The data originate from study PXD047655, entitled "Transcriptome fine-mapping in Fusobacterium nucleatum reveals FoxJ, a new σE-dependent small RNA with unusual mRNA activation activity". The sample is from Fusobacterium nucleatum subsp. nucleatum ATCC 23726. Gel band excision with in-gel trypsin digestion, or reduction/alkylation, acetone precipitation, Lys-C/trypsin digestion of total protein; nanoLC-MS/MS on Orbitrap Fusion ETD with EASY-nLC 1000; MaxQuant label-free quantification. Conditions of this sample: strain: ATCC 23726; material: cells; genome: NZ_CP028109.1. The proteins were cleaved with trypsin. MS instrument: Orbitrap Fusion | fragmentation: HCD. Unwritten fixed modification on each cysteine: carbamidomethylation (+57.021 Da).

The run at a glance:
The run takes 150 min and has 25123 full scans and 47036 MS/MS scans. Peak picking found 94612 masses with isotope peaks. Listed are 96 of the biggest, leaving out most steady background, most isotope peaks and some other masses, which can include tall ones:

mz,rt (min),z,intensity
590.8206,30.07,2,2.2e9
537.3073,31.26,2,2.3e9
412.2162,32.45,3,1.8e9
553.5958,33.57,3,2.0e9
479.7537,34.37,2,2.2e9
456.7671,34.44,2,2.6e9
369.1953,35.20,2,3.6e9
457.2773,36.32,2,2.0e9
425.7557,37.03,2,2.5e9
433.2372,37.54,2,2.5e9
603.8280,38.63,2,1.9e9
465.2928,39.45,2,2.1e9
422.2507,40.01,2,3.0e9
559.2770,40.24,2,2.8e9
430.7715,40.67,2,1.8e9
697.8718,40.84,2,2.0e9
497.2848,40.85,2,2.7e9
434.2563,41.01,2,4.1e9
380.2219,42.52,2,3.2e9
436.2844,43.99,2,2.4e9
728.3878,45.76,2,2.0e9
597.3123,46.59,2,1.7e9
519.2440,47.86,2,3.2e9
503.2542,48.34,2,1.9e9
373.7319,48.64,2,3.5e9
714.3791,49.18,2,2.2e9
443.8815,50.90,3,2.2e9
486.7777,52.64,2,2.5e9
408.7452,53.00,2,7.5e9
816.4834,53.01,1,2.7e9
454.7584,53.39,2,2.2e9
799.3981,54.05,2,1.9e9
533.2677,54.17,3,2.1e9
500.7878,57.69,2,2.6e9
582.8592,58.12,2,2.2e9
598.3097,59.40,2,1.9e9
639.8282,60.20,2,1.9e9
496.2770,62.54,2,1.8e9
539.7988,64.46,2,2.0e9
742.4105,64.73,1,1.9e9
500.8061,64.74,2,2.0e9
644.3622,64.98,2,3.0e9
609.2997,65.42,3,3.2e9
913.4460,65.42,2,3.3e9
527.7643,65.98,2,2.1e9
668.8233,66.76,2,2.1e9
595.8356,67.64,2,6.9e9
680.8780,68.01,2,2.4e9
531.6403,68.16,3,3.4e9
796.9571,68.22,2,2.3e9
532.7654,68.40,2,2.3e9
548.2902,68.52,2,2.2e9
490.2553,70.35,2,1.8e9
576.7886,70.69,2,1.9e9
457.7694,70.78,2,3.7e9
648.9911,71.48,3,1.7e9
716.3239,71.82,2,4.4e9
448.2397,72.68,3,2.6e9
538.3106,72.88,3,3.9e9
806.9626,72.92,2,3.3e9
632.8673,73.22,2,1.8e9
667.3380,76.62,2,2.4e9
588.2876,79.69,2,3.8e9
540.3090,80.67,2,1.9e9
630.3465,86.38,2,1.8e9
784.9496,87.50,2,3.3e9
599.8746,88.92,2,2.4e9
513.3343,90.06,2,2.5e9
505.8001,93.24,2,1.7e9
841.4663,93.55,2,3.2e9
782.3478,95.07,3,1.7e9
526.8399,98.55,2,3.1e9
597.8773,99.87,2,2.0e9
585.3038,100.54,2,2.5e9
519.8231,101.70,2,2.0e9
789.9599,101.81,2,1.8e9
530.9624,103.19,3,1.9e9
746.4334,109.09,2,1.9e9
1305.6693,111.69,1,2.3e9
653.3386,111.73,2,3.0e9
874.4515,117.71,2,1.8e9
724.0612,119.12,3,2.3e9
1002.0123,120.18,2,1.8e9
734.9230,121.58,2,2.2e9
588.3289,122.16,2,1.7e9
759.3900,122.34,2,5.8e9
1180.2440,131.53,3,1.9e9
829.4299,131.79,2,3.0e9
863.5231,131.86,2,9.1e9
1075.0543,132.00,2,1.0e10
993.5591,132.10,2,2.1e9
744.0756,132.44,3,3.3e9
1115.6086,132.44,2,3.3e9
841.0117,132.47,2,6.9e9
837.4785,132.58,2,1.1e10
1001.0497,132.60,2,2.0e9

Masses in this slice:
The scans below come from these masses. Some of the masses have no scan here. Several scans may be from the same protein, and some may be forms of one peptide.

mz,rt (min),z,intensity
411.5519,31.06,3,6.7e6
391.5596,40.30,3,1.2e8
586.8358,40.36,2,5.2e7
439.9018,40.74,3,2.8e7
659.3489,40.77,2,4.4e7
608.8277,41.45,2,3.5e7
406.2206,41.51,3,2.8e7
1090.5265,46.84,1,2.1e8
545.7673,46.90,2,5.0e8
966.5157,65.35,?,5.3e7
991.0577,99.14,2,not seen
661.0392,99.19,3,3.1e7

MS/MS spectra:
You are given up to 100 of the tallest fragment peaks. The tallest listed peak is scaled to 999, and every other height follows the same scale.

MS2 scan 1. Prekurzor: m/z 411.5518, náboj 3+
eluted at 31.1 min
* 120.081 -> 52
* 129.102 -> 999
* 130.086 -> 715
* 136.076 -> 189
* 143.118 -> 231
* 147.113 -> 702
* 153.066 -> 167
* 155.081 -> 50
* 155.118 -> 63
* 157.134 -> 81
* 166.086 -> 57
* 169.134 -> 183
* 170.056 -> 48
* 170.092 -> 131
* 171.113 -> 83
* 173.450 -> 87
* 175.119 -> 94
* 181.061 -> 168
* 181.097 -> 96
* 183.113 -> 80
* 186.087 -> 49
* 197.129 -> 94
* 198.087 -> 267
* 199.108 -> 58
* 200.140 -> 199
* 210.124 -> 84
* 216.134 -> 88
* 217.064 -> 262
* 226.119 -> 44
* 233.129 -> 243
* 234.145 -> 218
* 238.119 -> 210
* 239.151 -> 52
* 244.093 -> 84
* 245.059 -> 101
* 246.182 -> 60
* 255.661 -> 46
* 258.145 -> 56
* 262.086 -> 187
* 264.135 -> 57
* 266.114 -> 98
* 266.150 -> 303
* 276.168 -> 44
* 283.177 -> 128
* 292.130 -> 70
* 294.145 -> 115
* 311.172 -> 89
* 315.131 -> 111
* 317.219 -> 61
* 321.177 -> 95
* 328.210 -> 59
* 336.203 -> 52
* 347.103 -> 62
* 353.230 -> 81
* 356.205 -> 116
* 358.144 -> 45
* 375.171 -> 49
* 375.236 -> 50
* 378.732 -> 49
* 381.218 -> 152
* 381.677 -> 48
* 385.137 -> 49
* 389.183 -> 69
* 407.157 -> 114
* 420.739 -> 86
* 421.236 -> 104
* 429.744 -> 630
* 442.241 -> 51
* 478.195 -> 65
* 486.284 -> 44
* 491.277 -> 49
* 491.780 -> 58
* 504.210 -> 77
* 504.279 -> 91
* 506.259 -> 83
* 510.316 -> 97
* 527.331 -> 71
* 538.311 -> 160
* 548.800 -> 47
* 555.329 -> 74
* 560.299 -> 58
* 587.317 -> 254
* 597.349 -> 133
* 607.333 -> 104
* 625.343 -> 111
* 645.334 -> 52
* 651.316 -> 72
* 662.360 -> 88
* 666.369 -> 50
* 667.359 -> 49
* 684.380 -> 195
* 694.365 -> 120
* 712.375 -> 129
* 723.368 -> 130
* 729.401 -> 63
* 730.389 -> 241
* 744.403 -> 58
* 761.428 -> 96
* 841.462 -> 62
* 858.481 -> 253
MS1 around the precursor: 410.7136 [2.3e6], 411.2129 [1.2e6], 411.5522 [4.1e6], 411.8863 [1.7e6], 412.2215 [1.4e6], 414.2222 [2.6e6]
Annotated peaks:
* 147.113 = y1 +K
* 234.145 = y2 +S
* 321.177 = y3 +S
* 506.259 = y5 +GQ
* 662.360 = y6 +R
* 761.428 = y7 +V
* 381.218 = y7^2
* 858.481 = y8 +P
* 429.744 = y8^2
* 486.284 = y9^2 +L
* 262.086 = b2 +M(ox)N
* 375.171 = b3 +L
* 129.102 = y1-H2O
* 130.086 = y1-NH3
* 216.134 = y2-H2O
* 645.334 = y6-NH3
* 744.403 = y7-NH3
* 841.462 = y8-NH3
* 420.739 = y8-H2O^2
* 198.087 = b2-CH4SO
* 245.059 = b2-NH3
* 311.172 = b3-CH4SO
* 358.144 = b3-NH3
* 353.230 = int(PVR)
* 538.311 = int(PVRGQ)
* 625.343 = int(PVRGQS)
Candidate: M(ox)NLPVRGQSSK - very strong
Protein: Small ribosomal subunit protein uS13 (rpsM, Q8RE41)

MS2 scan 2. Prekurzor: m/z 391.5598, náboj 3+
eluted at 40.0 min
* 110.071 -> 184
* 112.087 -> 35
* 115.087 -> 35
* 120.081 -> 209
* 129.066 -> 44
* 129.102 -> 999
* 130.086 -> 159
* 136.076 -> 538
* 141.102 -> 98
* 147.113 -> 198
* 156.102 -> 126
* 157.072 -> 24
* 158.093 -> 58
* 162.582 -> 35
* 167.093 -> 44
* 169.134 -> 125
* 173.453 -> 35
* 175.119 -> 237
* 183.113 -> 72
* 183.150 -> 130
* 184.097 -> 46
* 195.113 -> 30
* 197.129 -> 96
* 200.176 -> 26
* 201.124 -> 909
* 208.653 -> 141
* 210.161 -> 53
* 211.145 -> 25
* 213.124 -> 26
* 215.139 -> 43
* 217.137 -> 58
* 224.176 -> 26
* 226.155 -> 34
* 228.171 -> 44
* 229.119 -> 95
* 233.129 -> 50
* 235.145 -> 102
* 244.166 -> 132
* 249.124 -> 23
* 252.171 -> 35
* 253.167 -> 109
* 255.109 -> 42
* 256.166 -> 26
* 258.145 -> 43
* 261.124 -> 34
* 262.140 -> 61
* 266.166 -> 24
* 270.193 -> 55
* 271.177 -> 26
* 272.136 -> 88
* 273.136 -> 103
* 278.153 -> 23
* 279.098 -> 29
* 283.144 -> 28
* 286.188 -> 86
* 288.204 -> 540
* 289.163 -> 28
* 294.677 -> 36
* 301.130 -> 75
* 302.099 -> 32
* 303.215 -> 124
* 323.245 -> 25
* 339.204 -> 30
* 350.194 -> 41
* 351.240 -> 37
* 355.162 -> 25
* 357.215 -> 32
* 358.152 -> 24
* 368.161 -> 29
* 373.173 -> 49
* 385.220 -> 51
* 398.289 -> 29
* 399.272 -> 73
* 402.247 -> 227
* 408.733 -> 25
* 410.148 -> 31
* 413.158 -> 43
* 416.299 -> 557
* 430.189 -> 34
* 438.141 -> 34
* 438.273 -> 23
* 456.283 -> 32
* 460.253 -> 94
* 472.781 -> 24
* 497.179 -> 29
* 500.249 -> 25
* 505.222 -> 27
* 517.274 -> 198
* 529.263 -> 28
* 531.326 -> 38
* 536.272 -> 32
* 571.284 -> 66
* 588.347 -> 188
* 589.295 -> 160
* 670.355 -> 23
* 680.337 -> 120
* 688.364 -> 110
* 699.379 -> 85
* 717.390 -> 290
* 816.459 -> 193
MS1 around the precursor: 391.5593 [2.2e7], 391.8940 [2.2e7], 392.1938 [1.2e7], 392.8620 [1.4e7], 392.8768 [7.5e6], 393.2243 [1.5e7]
Annotated peaks:
* 147.113 = y1 +K
* 303.215 = y2 +R
* 416.299 = y3 +L
* 208.653 = y3^2
* 531.326 = y4 +D
* 266.166 = y4^2
* 588.347 = y5 +G
* 294.677 = y5^2
* 717.390 = y6 +E
* 816.459 = y7 +V
* 408.733 = y7^2
* 472.781 = y8^2 +K
* 229.119 = b2 +DI
* 357.215 = b3 +K
* 456.283 = b4 +V
* 129.102 = y1-H2O
* 130.086 = y1-NH3
* 286.188 = y2-NH3
* 398.289 = y3-H2O
* 399.272 = y3-NH3
* 699.379 = y6-H2O
* 350.194 = y6-H2O^2
* 339.204 = b3-H2O
* 438.273 = b4-H2O
* 201.124 = a2
* 302.099 = int(EGD)
* 385.220 = int(DLR)
* 112.087 = imm. R-NH3
Candidate: DIKVEGDLRK - very strong
Protein: Small ribosomal subunit protein uS13 (rpsM, Q8RE41)

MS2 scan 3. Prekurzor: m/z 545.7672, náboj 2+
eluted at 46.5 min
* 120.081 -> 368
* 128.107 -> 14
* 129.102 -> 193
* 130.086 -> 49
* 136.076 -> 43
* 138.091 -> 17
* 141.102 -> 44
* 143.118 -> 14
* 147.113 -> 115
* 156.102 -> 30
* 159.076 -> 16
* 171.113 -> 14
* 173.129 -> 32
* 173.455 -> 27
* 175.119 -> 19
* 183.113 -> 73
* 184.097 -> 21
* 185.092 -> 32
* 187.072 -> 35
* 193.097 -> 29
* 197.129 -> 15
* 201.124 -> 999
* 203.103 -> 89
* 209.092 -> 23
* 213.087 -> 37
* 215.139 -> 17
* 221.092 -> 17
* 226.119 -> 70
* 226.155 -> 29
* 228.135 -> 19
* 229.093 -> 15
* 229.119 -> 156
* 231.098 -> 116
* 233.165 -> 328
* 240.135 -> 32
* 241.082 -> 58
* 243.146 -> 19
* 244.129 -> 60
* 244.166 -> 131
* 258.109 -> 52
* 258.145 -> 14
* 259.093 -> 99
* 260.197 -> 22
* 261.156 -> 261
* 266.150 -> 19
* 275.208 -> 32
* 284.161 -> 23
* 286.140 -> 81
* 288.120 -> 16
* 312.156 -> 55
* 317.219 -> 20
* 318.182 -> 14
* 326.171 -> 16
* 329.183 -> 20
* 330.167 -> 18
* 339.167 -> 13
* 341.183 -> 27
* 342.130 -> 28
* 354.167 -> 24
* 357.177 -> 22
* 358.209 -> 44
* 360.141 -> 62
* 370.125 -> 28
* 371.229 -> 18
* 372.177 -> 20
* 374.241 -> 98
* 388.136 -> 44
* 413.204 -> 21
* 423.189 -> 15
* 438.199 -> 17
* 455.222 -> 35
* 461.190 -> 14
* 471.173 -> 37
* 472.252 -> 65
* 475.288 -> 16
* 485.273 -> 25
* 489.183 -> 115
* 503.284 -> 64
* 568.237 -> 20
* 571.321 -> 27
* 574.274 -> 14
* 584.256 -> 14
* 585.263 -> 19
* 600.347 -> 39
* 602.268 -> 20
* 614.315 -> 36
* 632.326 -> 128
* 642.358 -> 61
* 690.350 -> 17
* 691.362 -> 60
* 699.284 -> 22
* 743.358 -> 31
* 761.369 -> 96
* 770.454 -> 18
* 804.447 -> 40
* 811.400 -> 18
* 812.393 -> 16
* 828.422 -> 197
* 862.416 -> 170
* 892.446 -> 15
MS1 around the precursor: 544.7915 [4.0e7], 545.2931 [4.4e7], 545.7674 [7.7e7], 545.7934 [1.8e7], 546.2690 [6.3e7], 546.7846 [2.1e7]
Annotated peaks:
* 147.113 = y1 +K
* 261.156 = y2 +N
* 374.241 = y3 +I
* 503.284 = y4 +E
* 632.326 = y5 +E
* 761.369 = y6 +E
* 862.416 = y7 +T
* 229.119 = b2 +DL
* 330.167 = b3 +T
* 129.102 = y1-H2O
* 130.086 = y1-NH3
* 243.146 = y2-H2O
* 244.129 = y2-NH3
* 485.273 = y4-H2O
* 614.315 = y5-H2O
* 743.358 = y6-H2O
* 312.156 = b3-H2O
* 699.284 = b6-H2O
* 201.124 = a2
* 339.167 = int(EIN-H2O)
* 342.130 = int(TEE-H2O)
* 354.167 = int(EEI-H2O)
* 357.177 = int(EIN)
* 360.141 = int(TEE)
* 370.125 = int(EEE-H2O)
* 372.177 = int(EEI)
* 388.136 = int(EEE)
* 489.183 = int(TEEE)
Candidate: DLTEEEINK - very strong
Protein: Small ribosomal subunit protein uS13 (rpsM, Q8RE41)
Likely interfering peptide: FIGEAVNNPK [z=2] - y2 244.166, b3 318.182, y3 358.209, y4 472.252, y5 571.321, y6 642.358, y8 828.422

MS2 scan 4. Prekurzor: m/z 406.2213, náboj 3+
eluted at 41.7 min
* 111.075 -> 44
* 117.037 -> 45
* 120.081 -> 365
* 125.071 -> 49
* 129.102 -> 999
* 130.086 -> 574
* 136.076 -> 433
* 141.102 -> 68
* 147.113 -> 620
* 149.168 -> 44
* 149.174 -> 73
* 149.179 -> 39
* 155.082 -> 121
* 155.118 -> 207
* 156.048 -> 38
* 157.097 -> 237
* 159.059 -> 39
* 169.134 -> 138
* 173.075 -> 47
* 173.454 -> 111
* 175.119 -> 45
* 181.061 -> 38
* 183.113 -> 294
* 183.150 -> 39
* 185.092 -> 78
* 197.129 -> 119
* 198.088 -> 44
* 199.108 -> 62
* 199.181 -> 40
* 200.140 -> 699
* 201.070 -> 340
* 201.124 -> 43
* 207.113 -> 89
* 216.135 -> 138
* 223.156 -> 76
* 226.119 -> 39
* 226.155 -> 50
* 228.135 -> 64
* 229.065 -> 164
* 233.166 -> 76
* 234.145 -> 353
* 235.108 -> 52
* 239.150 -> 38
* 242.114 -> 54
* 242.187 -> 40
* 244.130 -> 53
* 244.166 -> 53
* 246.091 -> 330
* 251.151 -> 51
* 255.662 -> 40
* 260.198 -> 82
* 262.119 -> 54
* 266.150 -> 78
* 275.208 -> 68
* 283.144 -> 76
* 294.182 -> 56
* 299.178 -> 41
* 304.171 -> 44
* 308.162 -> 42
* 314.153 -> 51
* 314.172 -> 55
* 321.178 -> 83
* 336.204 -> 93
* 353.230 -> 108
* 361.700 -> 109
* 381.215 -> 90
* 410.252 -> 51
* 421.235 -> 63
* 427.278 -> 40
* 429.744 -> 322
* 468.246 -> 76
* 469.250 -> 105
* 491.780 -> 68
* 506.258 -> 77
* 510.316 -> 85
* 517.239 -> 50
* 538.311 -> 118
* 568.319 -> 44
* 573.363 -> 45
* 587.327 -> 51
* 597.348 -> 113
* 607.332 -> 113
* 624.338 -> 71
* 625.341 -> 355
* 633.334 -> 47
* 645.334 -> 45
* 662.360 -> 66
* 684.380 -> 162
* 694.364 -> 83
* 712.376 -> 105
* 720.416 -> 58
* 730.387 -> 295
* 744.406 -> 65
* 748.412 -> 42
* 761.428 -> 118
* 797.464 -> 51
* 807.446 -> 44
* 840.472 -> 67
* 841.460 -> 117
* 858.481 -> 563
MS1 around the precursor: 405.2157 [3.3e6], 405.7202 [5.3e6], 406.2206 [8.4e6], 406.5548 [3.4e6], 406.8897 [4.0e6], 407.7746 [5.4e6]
Relative to scan 1, this peptide measures about 15.99 Da lighter. The peaks in common include scan 1's y2, y3, y5, y6, y7, y7^2, y8 and y8^2. Shifted by that mass: scan 1's b2 to 246.091.
Annotated peaks:
* 147.113 = y1 +K
* 234.145 = y2 +S
* 321.178 = y3 +S
* 506.258 = y5 +GQ
* 662.360 = y6 +R
* 761.428 = y7 +V
* 381.215 = y7^2
* 858.481 = y8 +P
* 429.744 = y8^2
* 246.091 = b2 +MN
* 129.102 = y1-H2O
* 130.086 = y1-NH3
* 216.135 = y2-H2O
* 645.334 = y6-NH3
* 744.406 = y7-NH3
* 840.472 = y8-H2O
* 841.460 = y8-NH3
* 421.235 = y8-NH3^2
* 229.065 = b2-NH3
* 353.230 = int(PVR)
* 410.252 = int(PVRG)
* 538.311 = int(PVRGQ)
* 625.341 = int(PVRGQS)
Candidate: MNLPVRGQSSK - very strong
Protein: Small ribosomal subunit protein uS13 (rpsM, Q8RE41)

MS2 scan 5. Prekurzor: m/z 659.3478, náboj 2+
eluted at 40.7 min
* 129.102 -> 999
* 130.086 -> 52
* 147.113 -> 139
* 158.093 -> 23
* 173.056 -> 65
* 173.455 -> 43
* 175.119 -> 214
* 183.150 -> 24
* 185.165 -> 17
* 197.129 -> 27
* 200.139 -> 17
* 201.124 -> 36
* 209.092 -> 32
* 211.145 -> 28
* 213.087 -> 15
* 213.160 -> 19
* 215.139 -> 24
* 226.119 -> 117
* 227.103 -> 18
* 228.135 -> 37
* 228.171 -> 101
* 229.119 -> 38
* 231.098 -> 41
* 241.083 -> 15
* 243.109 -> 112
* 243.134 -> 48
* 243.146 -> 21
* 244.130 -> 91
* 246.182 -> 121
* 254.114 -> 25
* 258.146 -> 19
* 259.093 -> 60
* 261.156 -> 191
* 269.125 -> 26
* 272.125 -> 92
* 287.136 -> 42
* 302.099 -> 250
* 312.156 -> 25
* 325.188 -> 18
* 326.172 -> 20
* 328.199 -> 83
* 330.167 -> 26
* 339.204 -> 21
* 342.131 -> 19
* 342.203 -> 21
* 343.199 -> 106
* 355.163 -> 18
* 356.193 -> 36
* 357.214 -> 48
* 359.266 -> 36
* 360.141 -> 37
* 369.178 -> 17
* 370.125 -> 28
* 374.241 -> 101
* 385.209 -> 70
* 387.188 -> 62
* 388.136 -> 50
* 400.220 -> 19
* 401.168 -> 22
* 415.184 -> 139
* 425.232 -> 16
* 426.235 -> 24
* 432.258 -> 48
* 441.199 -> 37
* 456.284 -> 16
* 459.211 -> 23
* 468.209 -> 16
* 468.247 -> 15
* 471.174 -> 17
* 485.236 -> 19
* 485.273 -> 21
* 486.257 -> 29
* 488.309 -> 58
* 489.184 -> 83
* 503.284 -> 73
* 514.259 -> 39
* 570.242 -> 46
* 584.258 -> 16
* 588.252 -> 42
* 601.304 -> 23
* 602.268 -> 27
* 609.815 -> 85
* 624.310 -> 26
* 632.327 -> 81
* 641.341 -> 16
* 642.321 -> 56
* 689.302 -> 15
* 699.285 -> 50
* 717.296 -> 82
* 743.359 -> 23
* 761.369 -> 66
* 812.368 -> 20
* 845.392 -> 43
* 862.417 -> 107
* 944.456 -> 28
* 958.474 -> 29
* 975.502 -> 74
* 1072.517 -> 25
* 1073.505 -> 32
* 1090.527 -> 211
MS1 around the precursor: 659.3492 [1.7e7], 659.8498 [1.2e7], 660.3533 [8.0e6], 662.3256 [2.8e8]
Relative to scan 3, this peptide measures about 227.16 Da heavier. The peaks in common include scan 3's y1, y2, y3, y4, y5, y6 and y7. Moved by the same mass: that scan's b2 to 456.284 (b4 here).
Annotated peaks:
* 147.113 = y1 +K
* 261.156 = y2 +N
* 374.241 = y3 +I
* 503.284 = y4 +E
* 632.327 = y5 +E
* 761.369 = y6 +E
* 862.417 = y7 +T
* 975.502 = y8 +L
* 1090.527 = y9 +D
* 609.815 = y10^2 +K
* 228.171 = b2 +VK
* 343.199 = b3 +D
* 456.284 = b4 +L
* 944.456 = b8
* 129.102 = y1-H2O
* 130.086 = y1-NH3
* 243.146 = y2-H2O
* 244.130 = y2-NH3
* 357.214 = y3-NH3
* 485.273 = y4-H2O
* 486.257 = y4-NH3
* 743.359 = y6-H2O
* 845.392 = y7-NH3
* 958.474 = y8-NH3
* 1072.517 = y9-H2O
* 1073.505 = y9-NH3
* 601.304 = y10-NH3^2
* 211.145 = b2-NH3
* 325.188 = b3-H2O
* 326.172 = b3-NH3
* 312.156 = int(DLT-H2O)
* 330.167 = int(DLT)
* 342.131 = int(TEE-H2O)
* 360.141 = int(TEE)
* 370.125 = int(EEE-H2O)
* 388.136 = int(EEE)
* 459.211 = int(DLTE)
* 489.184 = int(TEEE)
Candidate: VKDLTEEEINK - very strong
Protein: Small ribosomal subunit protein uS13 (rpsM, Q8RE41)

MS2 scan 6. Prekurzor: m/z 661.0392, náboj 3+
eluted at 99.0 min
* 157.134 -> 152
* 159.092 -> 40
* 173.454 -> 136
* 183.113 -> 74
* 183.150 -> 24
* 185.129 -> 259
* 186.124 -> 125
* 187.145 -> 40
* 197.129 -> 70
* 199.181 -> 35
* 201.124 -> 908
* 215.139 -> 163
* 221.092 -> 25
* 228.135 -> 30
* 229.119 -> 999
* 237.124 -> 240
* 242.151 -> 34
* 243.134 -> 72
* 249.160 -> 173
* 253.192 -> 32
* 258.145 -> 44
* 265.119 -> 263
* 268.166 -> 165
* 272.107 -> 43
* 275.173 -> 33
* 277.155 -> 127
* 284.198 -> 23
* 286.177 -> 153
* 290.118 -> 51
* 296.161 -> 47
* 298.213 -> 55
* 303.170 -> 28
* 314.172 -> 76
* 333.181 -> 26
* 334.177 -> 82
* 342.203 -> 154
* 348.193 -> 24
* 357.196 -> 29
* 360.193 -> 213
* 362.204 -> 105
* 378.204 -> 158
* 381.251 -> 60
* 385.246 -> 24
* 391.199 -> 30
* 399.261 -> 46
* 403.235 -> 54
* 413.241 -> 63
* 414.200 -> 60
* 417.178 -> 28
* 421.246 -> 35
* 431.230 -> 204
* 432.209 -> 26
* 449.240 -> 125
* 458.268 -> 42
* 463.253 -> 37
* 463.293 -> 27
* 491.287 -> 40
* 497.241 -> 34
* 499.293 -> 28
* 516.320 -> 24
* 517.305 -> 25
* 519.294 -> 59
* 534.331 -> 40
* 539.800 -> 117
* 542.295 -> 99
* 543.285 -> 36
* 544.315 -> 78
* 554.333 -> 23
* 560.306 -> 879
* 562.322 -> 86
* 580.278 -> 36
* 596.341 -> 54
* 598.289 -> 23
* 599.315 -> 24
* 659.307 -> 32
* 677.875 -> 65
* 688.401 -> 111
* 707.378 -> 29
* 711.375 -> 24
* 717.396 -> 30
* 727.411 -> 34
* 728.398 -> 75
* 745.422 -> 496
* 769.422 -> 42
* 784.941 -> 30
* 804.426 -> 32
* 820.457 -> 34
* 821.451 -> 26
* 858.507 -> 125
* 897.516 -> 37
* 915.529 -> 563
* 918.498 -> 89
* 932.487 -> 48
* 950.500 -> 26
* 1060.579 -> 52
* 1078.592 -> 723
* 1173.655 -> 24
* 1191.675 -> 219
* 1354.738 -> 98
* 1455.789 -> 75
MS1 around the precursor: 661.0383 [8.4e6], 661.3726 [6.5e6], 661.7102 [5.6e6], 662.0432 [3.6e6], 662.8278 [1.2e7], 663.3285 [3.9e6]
Annotated peaks:
* 275.173 = y2 +QK
* 362.204 = y3 +S
* 463.253 = y4 +T
* 560.306 = y5 +P
* 688.401 = y6 +K
* 745.422 = y7 +G
* 858.507 = y8 +I
* 915.529 = y9 +G
* 458.268 = y9^2
* 1078.592 = y10 +Y
* 539.800 = y10^2
* 1191.675 = y11 +I
* 596.341 = y11^2
* 1354.738 = y12 +Y
* 677.875 = y12^2
* 1455.789 = y13 +T
* 728.398 = y13^2
* 784.941 = y14^2 +L
* 820.457 = y15^2 +A
* 229.119 = b2 +VE
* 342.203 = b3 +I
* 413.241 = b4 +A
* 258.145 = y2-NH3
* 542.295 = y5-H2O
* 727.411 = y7-H2O
* 421.246 = y8-NH3^2
* 897.516 = y9-H2O
* 1060.579 = y10-H2O
* 201.124 = a2
* 385.246 = a4
* 157.134 = int(IA-CO)
* 185.129 = int(IA)
* 186.124 = int(GK)
* 187.145 = int(LT-CO)
* 197.129 = int(LT-H2O)
* 215.139 = int(LT)
* 221.092 = int(YG)
* 228.135 = int(GIG)
* 237.124 = int(TY-CO)
* 243.134 = int(EI)
* 249.160 = int(YI-CO)
* 265.119 = int(TY)
* 268.166 = int(ALT-H2O)
* 277.155 = int(YI)
* 286.177 = int(ALT)
* 296.161 = int(EIA-H2O)
* 298.213 = int(IAL)
* 314.172 = int(EIA)
* 334.177 = int(IYG)
* 360.193 = int(LTY-H2O)
* 378.204 = int(LTY)
* 391.199 = int(YGIG)
* 399.261 = int(IALT)
* 414.200 = int(PTSQ)
* 449.240 = int(ALTY)
* 491.287 = int(LTYI)
* 497.241 = int(YIYG)
Candidate: VEIALTYIYGIGKPTSQK - very strong
Protein: Small ribosomal subunit protein uS13 (rpsM, Q8RE41)

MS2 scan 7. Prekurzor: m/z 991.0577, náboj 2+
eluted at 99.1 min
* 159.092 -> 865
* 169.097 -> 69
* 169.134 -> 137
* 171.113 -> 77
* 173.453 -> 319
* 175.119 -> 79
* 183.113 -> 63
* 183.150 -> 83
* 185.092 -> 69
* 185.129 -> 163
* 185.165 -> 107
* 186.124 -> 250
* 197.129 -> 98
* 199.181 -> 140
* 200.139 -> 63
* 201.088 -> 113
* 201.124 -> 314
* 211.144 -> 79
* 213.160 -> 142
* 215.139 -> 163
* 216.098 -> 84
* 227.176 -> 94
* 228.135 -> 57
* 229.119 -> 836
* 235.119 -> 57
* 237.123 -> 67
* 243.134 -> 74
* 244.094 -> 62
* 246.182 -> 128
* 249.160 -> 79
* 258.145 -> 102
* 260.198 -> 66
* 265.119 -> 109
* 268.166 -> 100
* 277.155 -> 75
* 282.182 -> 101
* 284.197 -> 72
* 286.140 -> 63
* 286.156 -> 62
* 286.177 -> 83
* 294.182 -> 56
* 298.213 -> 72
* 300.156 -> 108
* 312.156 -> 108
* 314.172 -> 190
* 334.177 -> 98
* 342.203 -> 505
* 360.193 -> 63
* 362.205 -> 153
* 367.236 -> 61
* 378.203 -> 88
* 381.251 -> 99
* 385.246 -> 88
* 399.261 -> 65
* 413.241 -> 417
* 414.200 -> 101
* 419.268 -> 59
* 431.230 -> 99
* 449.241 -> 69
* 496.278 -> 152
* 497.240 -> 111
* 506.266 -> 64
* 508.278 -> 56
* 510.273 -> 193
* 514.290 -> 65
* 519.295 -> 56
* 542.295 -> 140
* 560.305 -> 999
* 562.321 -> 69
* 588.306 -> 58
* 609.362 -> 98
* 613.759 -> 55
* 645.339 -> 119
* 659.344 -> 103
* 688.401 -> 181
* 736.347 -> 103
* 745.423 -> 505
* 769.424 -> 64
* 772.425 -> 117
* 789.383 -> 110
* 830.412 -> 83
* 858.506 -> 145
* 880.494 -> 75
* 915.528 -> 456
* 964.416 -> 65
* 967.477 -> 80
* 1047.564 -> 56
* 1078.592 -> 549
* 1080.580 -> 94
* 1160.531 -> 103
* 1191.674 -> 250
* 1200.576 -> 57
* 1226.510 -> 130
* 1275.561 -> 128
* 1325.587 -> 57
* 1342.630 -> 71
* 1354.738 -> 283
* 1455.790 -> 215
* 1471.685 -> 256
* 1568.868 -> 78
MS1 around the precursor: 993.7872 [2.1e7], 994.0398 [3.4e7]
Same neutral mass as scan 6, at another charge and at about the same time. The peaks in common include that scan's y6, y7, y8, y9, y10, y11, y12 and y13.
Annotated peaks:
* 362.205 = y3 +SQK
* 560.305 = y5 +PT
* 688.401 = y6 +K
* 745.423 = y7 +G
* 858.506 = y8 +I
* 915.528 = y9 +G
* 1078.592 = y10 +Y
* 1191.674 = y11 +I
* 1354.738 = y12 +Y
* 1455.790 = y13 +T
* 1568.868 = y14 +L
* 229.119 = b2 +VE
* 342.203 = b3 +I
* 413.241 = b4 +A
* 258.145 = y2-NH3
* 542.295 = y5-H2O
* 609.362 = b6-H2O
* 772.425 = b7-H2O
* 201.124 = a2
* 385.246 = a4
* 171.113 = int(GI)
* 185.129 = int(IA)
* 186.124 = int(GK)
* 197.129 = int(LT-H2O)
* 215.139 = int(LT)
* 216.098 = int(SQ)
* 228.135 = int(GIG)
* 237.123 = int(TY-CO)
* 243.134 = int(EI)
* 249.160 = int(YI-CO)
* 265.119 = int(TY)
* 268.166 = int(ALT-H2O)
* 277.155 = int(YI)
* 286.140 = int(PTS)
* 286.177 = int(ALT)
* 298.213 = int(IAL)
* 314.172 = int(EIA)
* 334.177 = int(IYG)
* 360.193 = int(LTY-H2O)
* 378.203 = int(LTY)
* 399.261 = int(IALT)
* 414.200 = int(PTSQ)
* 449.241 = int(ALTY)
* 497.240 = int(YIYG)
Candidate: VEIALTYIYGIGKPTSQK - very strong
Protein: Small ribosomal subunit protein uS13 (rpsM, Q8RE41)

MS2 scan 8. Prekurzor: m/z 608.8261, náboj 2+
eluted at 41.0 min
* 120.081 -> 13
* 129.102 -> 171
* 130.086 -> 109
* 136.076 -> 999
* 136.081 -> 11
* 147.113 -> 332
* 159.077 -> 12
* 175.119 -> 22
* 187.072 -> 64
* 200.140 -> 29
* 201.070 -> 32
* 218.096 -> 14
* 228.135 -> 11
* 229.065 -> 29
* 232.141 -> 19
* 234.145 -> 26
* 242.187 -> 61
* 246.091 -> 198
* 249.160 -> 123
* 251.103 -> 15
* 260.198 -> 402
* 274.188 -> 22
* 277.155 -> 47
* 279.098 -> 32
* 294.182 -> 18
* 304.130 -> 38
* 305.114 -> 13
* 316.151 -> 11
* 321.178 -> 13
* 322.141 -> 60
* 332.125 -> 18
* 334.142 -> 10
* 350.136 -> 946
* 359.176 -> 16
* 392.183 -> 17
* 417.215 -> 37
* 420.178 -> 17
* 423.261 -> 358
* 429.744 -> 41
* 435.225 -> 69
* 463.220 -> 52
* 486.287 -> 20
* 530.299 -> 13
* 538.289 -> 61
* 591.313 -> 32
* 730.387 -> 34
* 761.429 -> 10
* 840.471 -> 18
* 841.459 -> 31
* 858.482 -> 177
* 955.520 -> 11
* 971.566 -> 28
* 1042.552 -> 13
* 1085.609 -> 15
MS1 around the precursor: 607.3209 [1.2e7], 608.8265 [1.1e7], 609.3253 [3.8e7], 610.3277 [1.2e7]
Same neutral mass as scan 4, at another charge. The peaks in common include scan 4's b2, y1, y2, y3, y7, y8 and y8^2.
Annotated peaks:
* 147.113 = y1 +K
* 234.145 = y2 +S
* 321.178 = y3 +S
* 761.429 = y7
* 858.482 = y8 +P
* 429.744 = y8^2
* 971.566 = y9 +L
* 486.287 = y9^2
* 1085.609 = y10 +N
* 246.091 = b2 +MN
* 359.176 = b3 +L
* 129.102 = y1-H2O
* 130.086 = y1-NH3
* 840.471 = y8-H2O
* 841.459 = y8-NH3
* 229.065 = b2-NH3
* 218.096 = a2
Candidate: MNLPVRGQSSK - very strong
Protein: Small ribosomal subunit protein uS13 (rpsM, Q8RE41)

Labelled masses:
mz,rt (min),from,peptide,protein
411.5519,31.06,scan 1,M(ox)NLPVRGQSSK,rpsM
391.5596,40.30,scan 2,DIKVEGDLRK,rpsM
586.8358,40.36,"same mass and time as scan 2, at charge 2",DIKVEGDLRK,rpsM
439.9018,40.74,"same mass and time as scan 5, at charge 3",VKDLTEEEINK,rpsM
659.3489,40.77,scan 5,VKDLTEEEINK,rpsM
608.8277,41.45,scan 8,MNLPVRGQSSK,rpsM
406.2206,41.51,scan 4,MNLPVRGQSSK,rpsM
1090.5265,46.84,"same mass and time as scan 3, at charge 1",DLTEEEINK,rpsM
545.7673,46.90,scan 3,DLTEEEINK,rpsM
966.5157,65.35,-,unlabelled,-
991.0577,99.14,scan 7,VEIALTYIYGIGKPTSQK,rpsM
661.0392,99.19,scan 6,VEIALTYIYGIGKPTSQK,rpsM

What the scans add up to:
- Scans 1, 2, 3, 4, 5, 6, 7 and 8: 5 peptides of Small ribosomal subunit protein uS13 (rpsM, Q8RE41). These scans cover residues 15-32, 45-55, 62-71 and 93-103 of its 118 residues.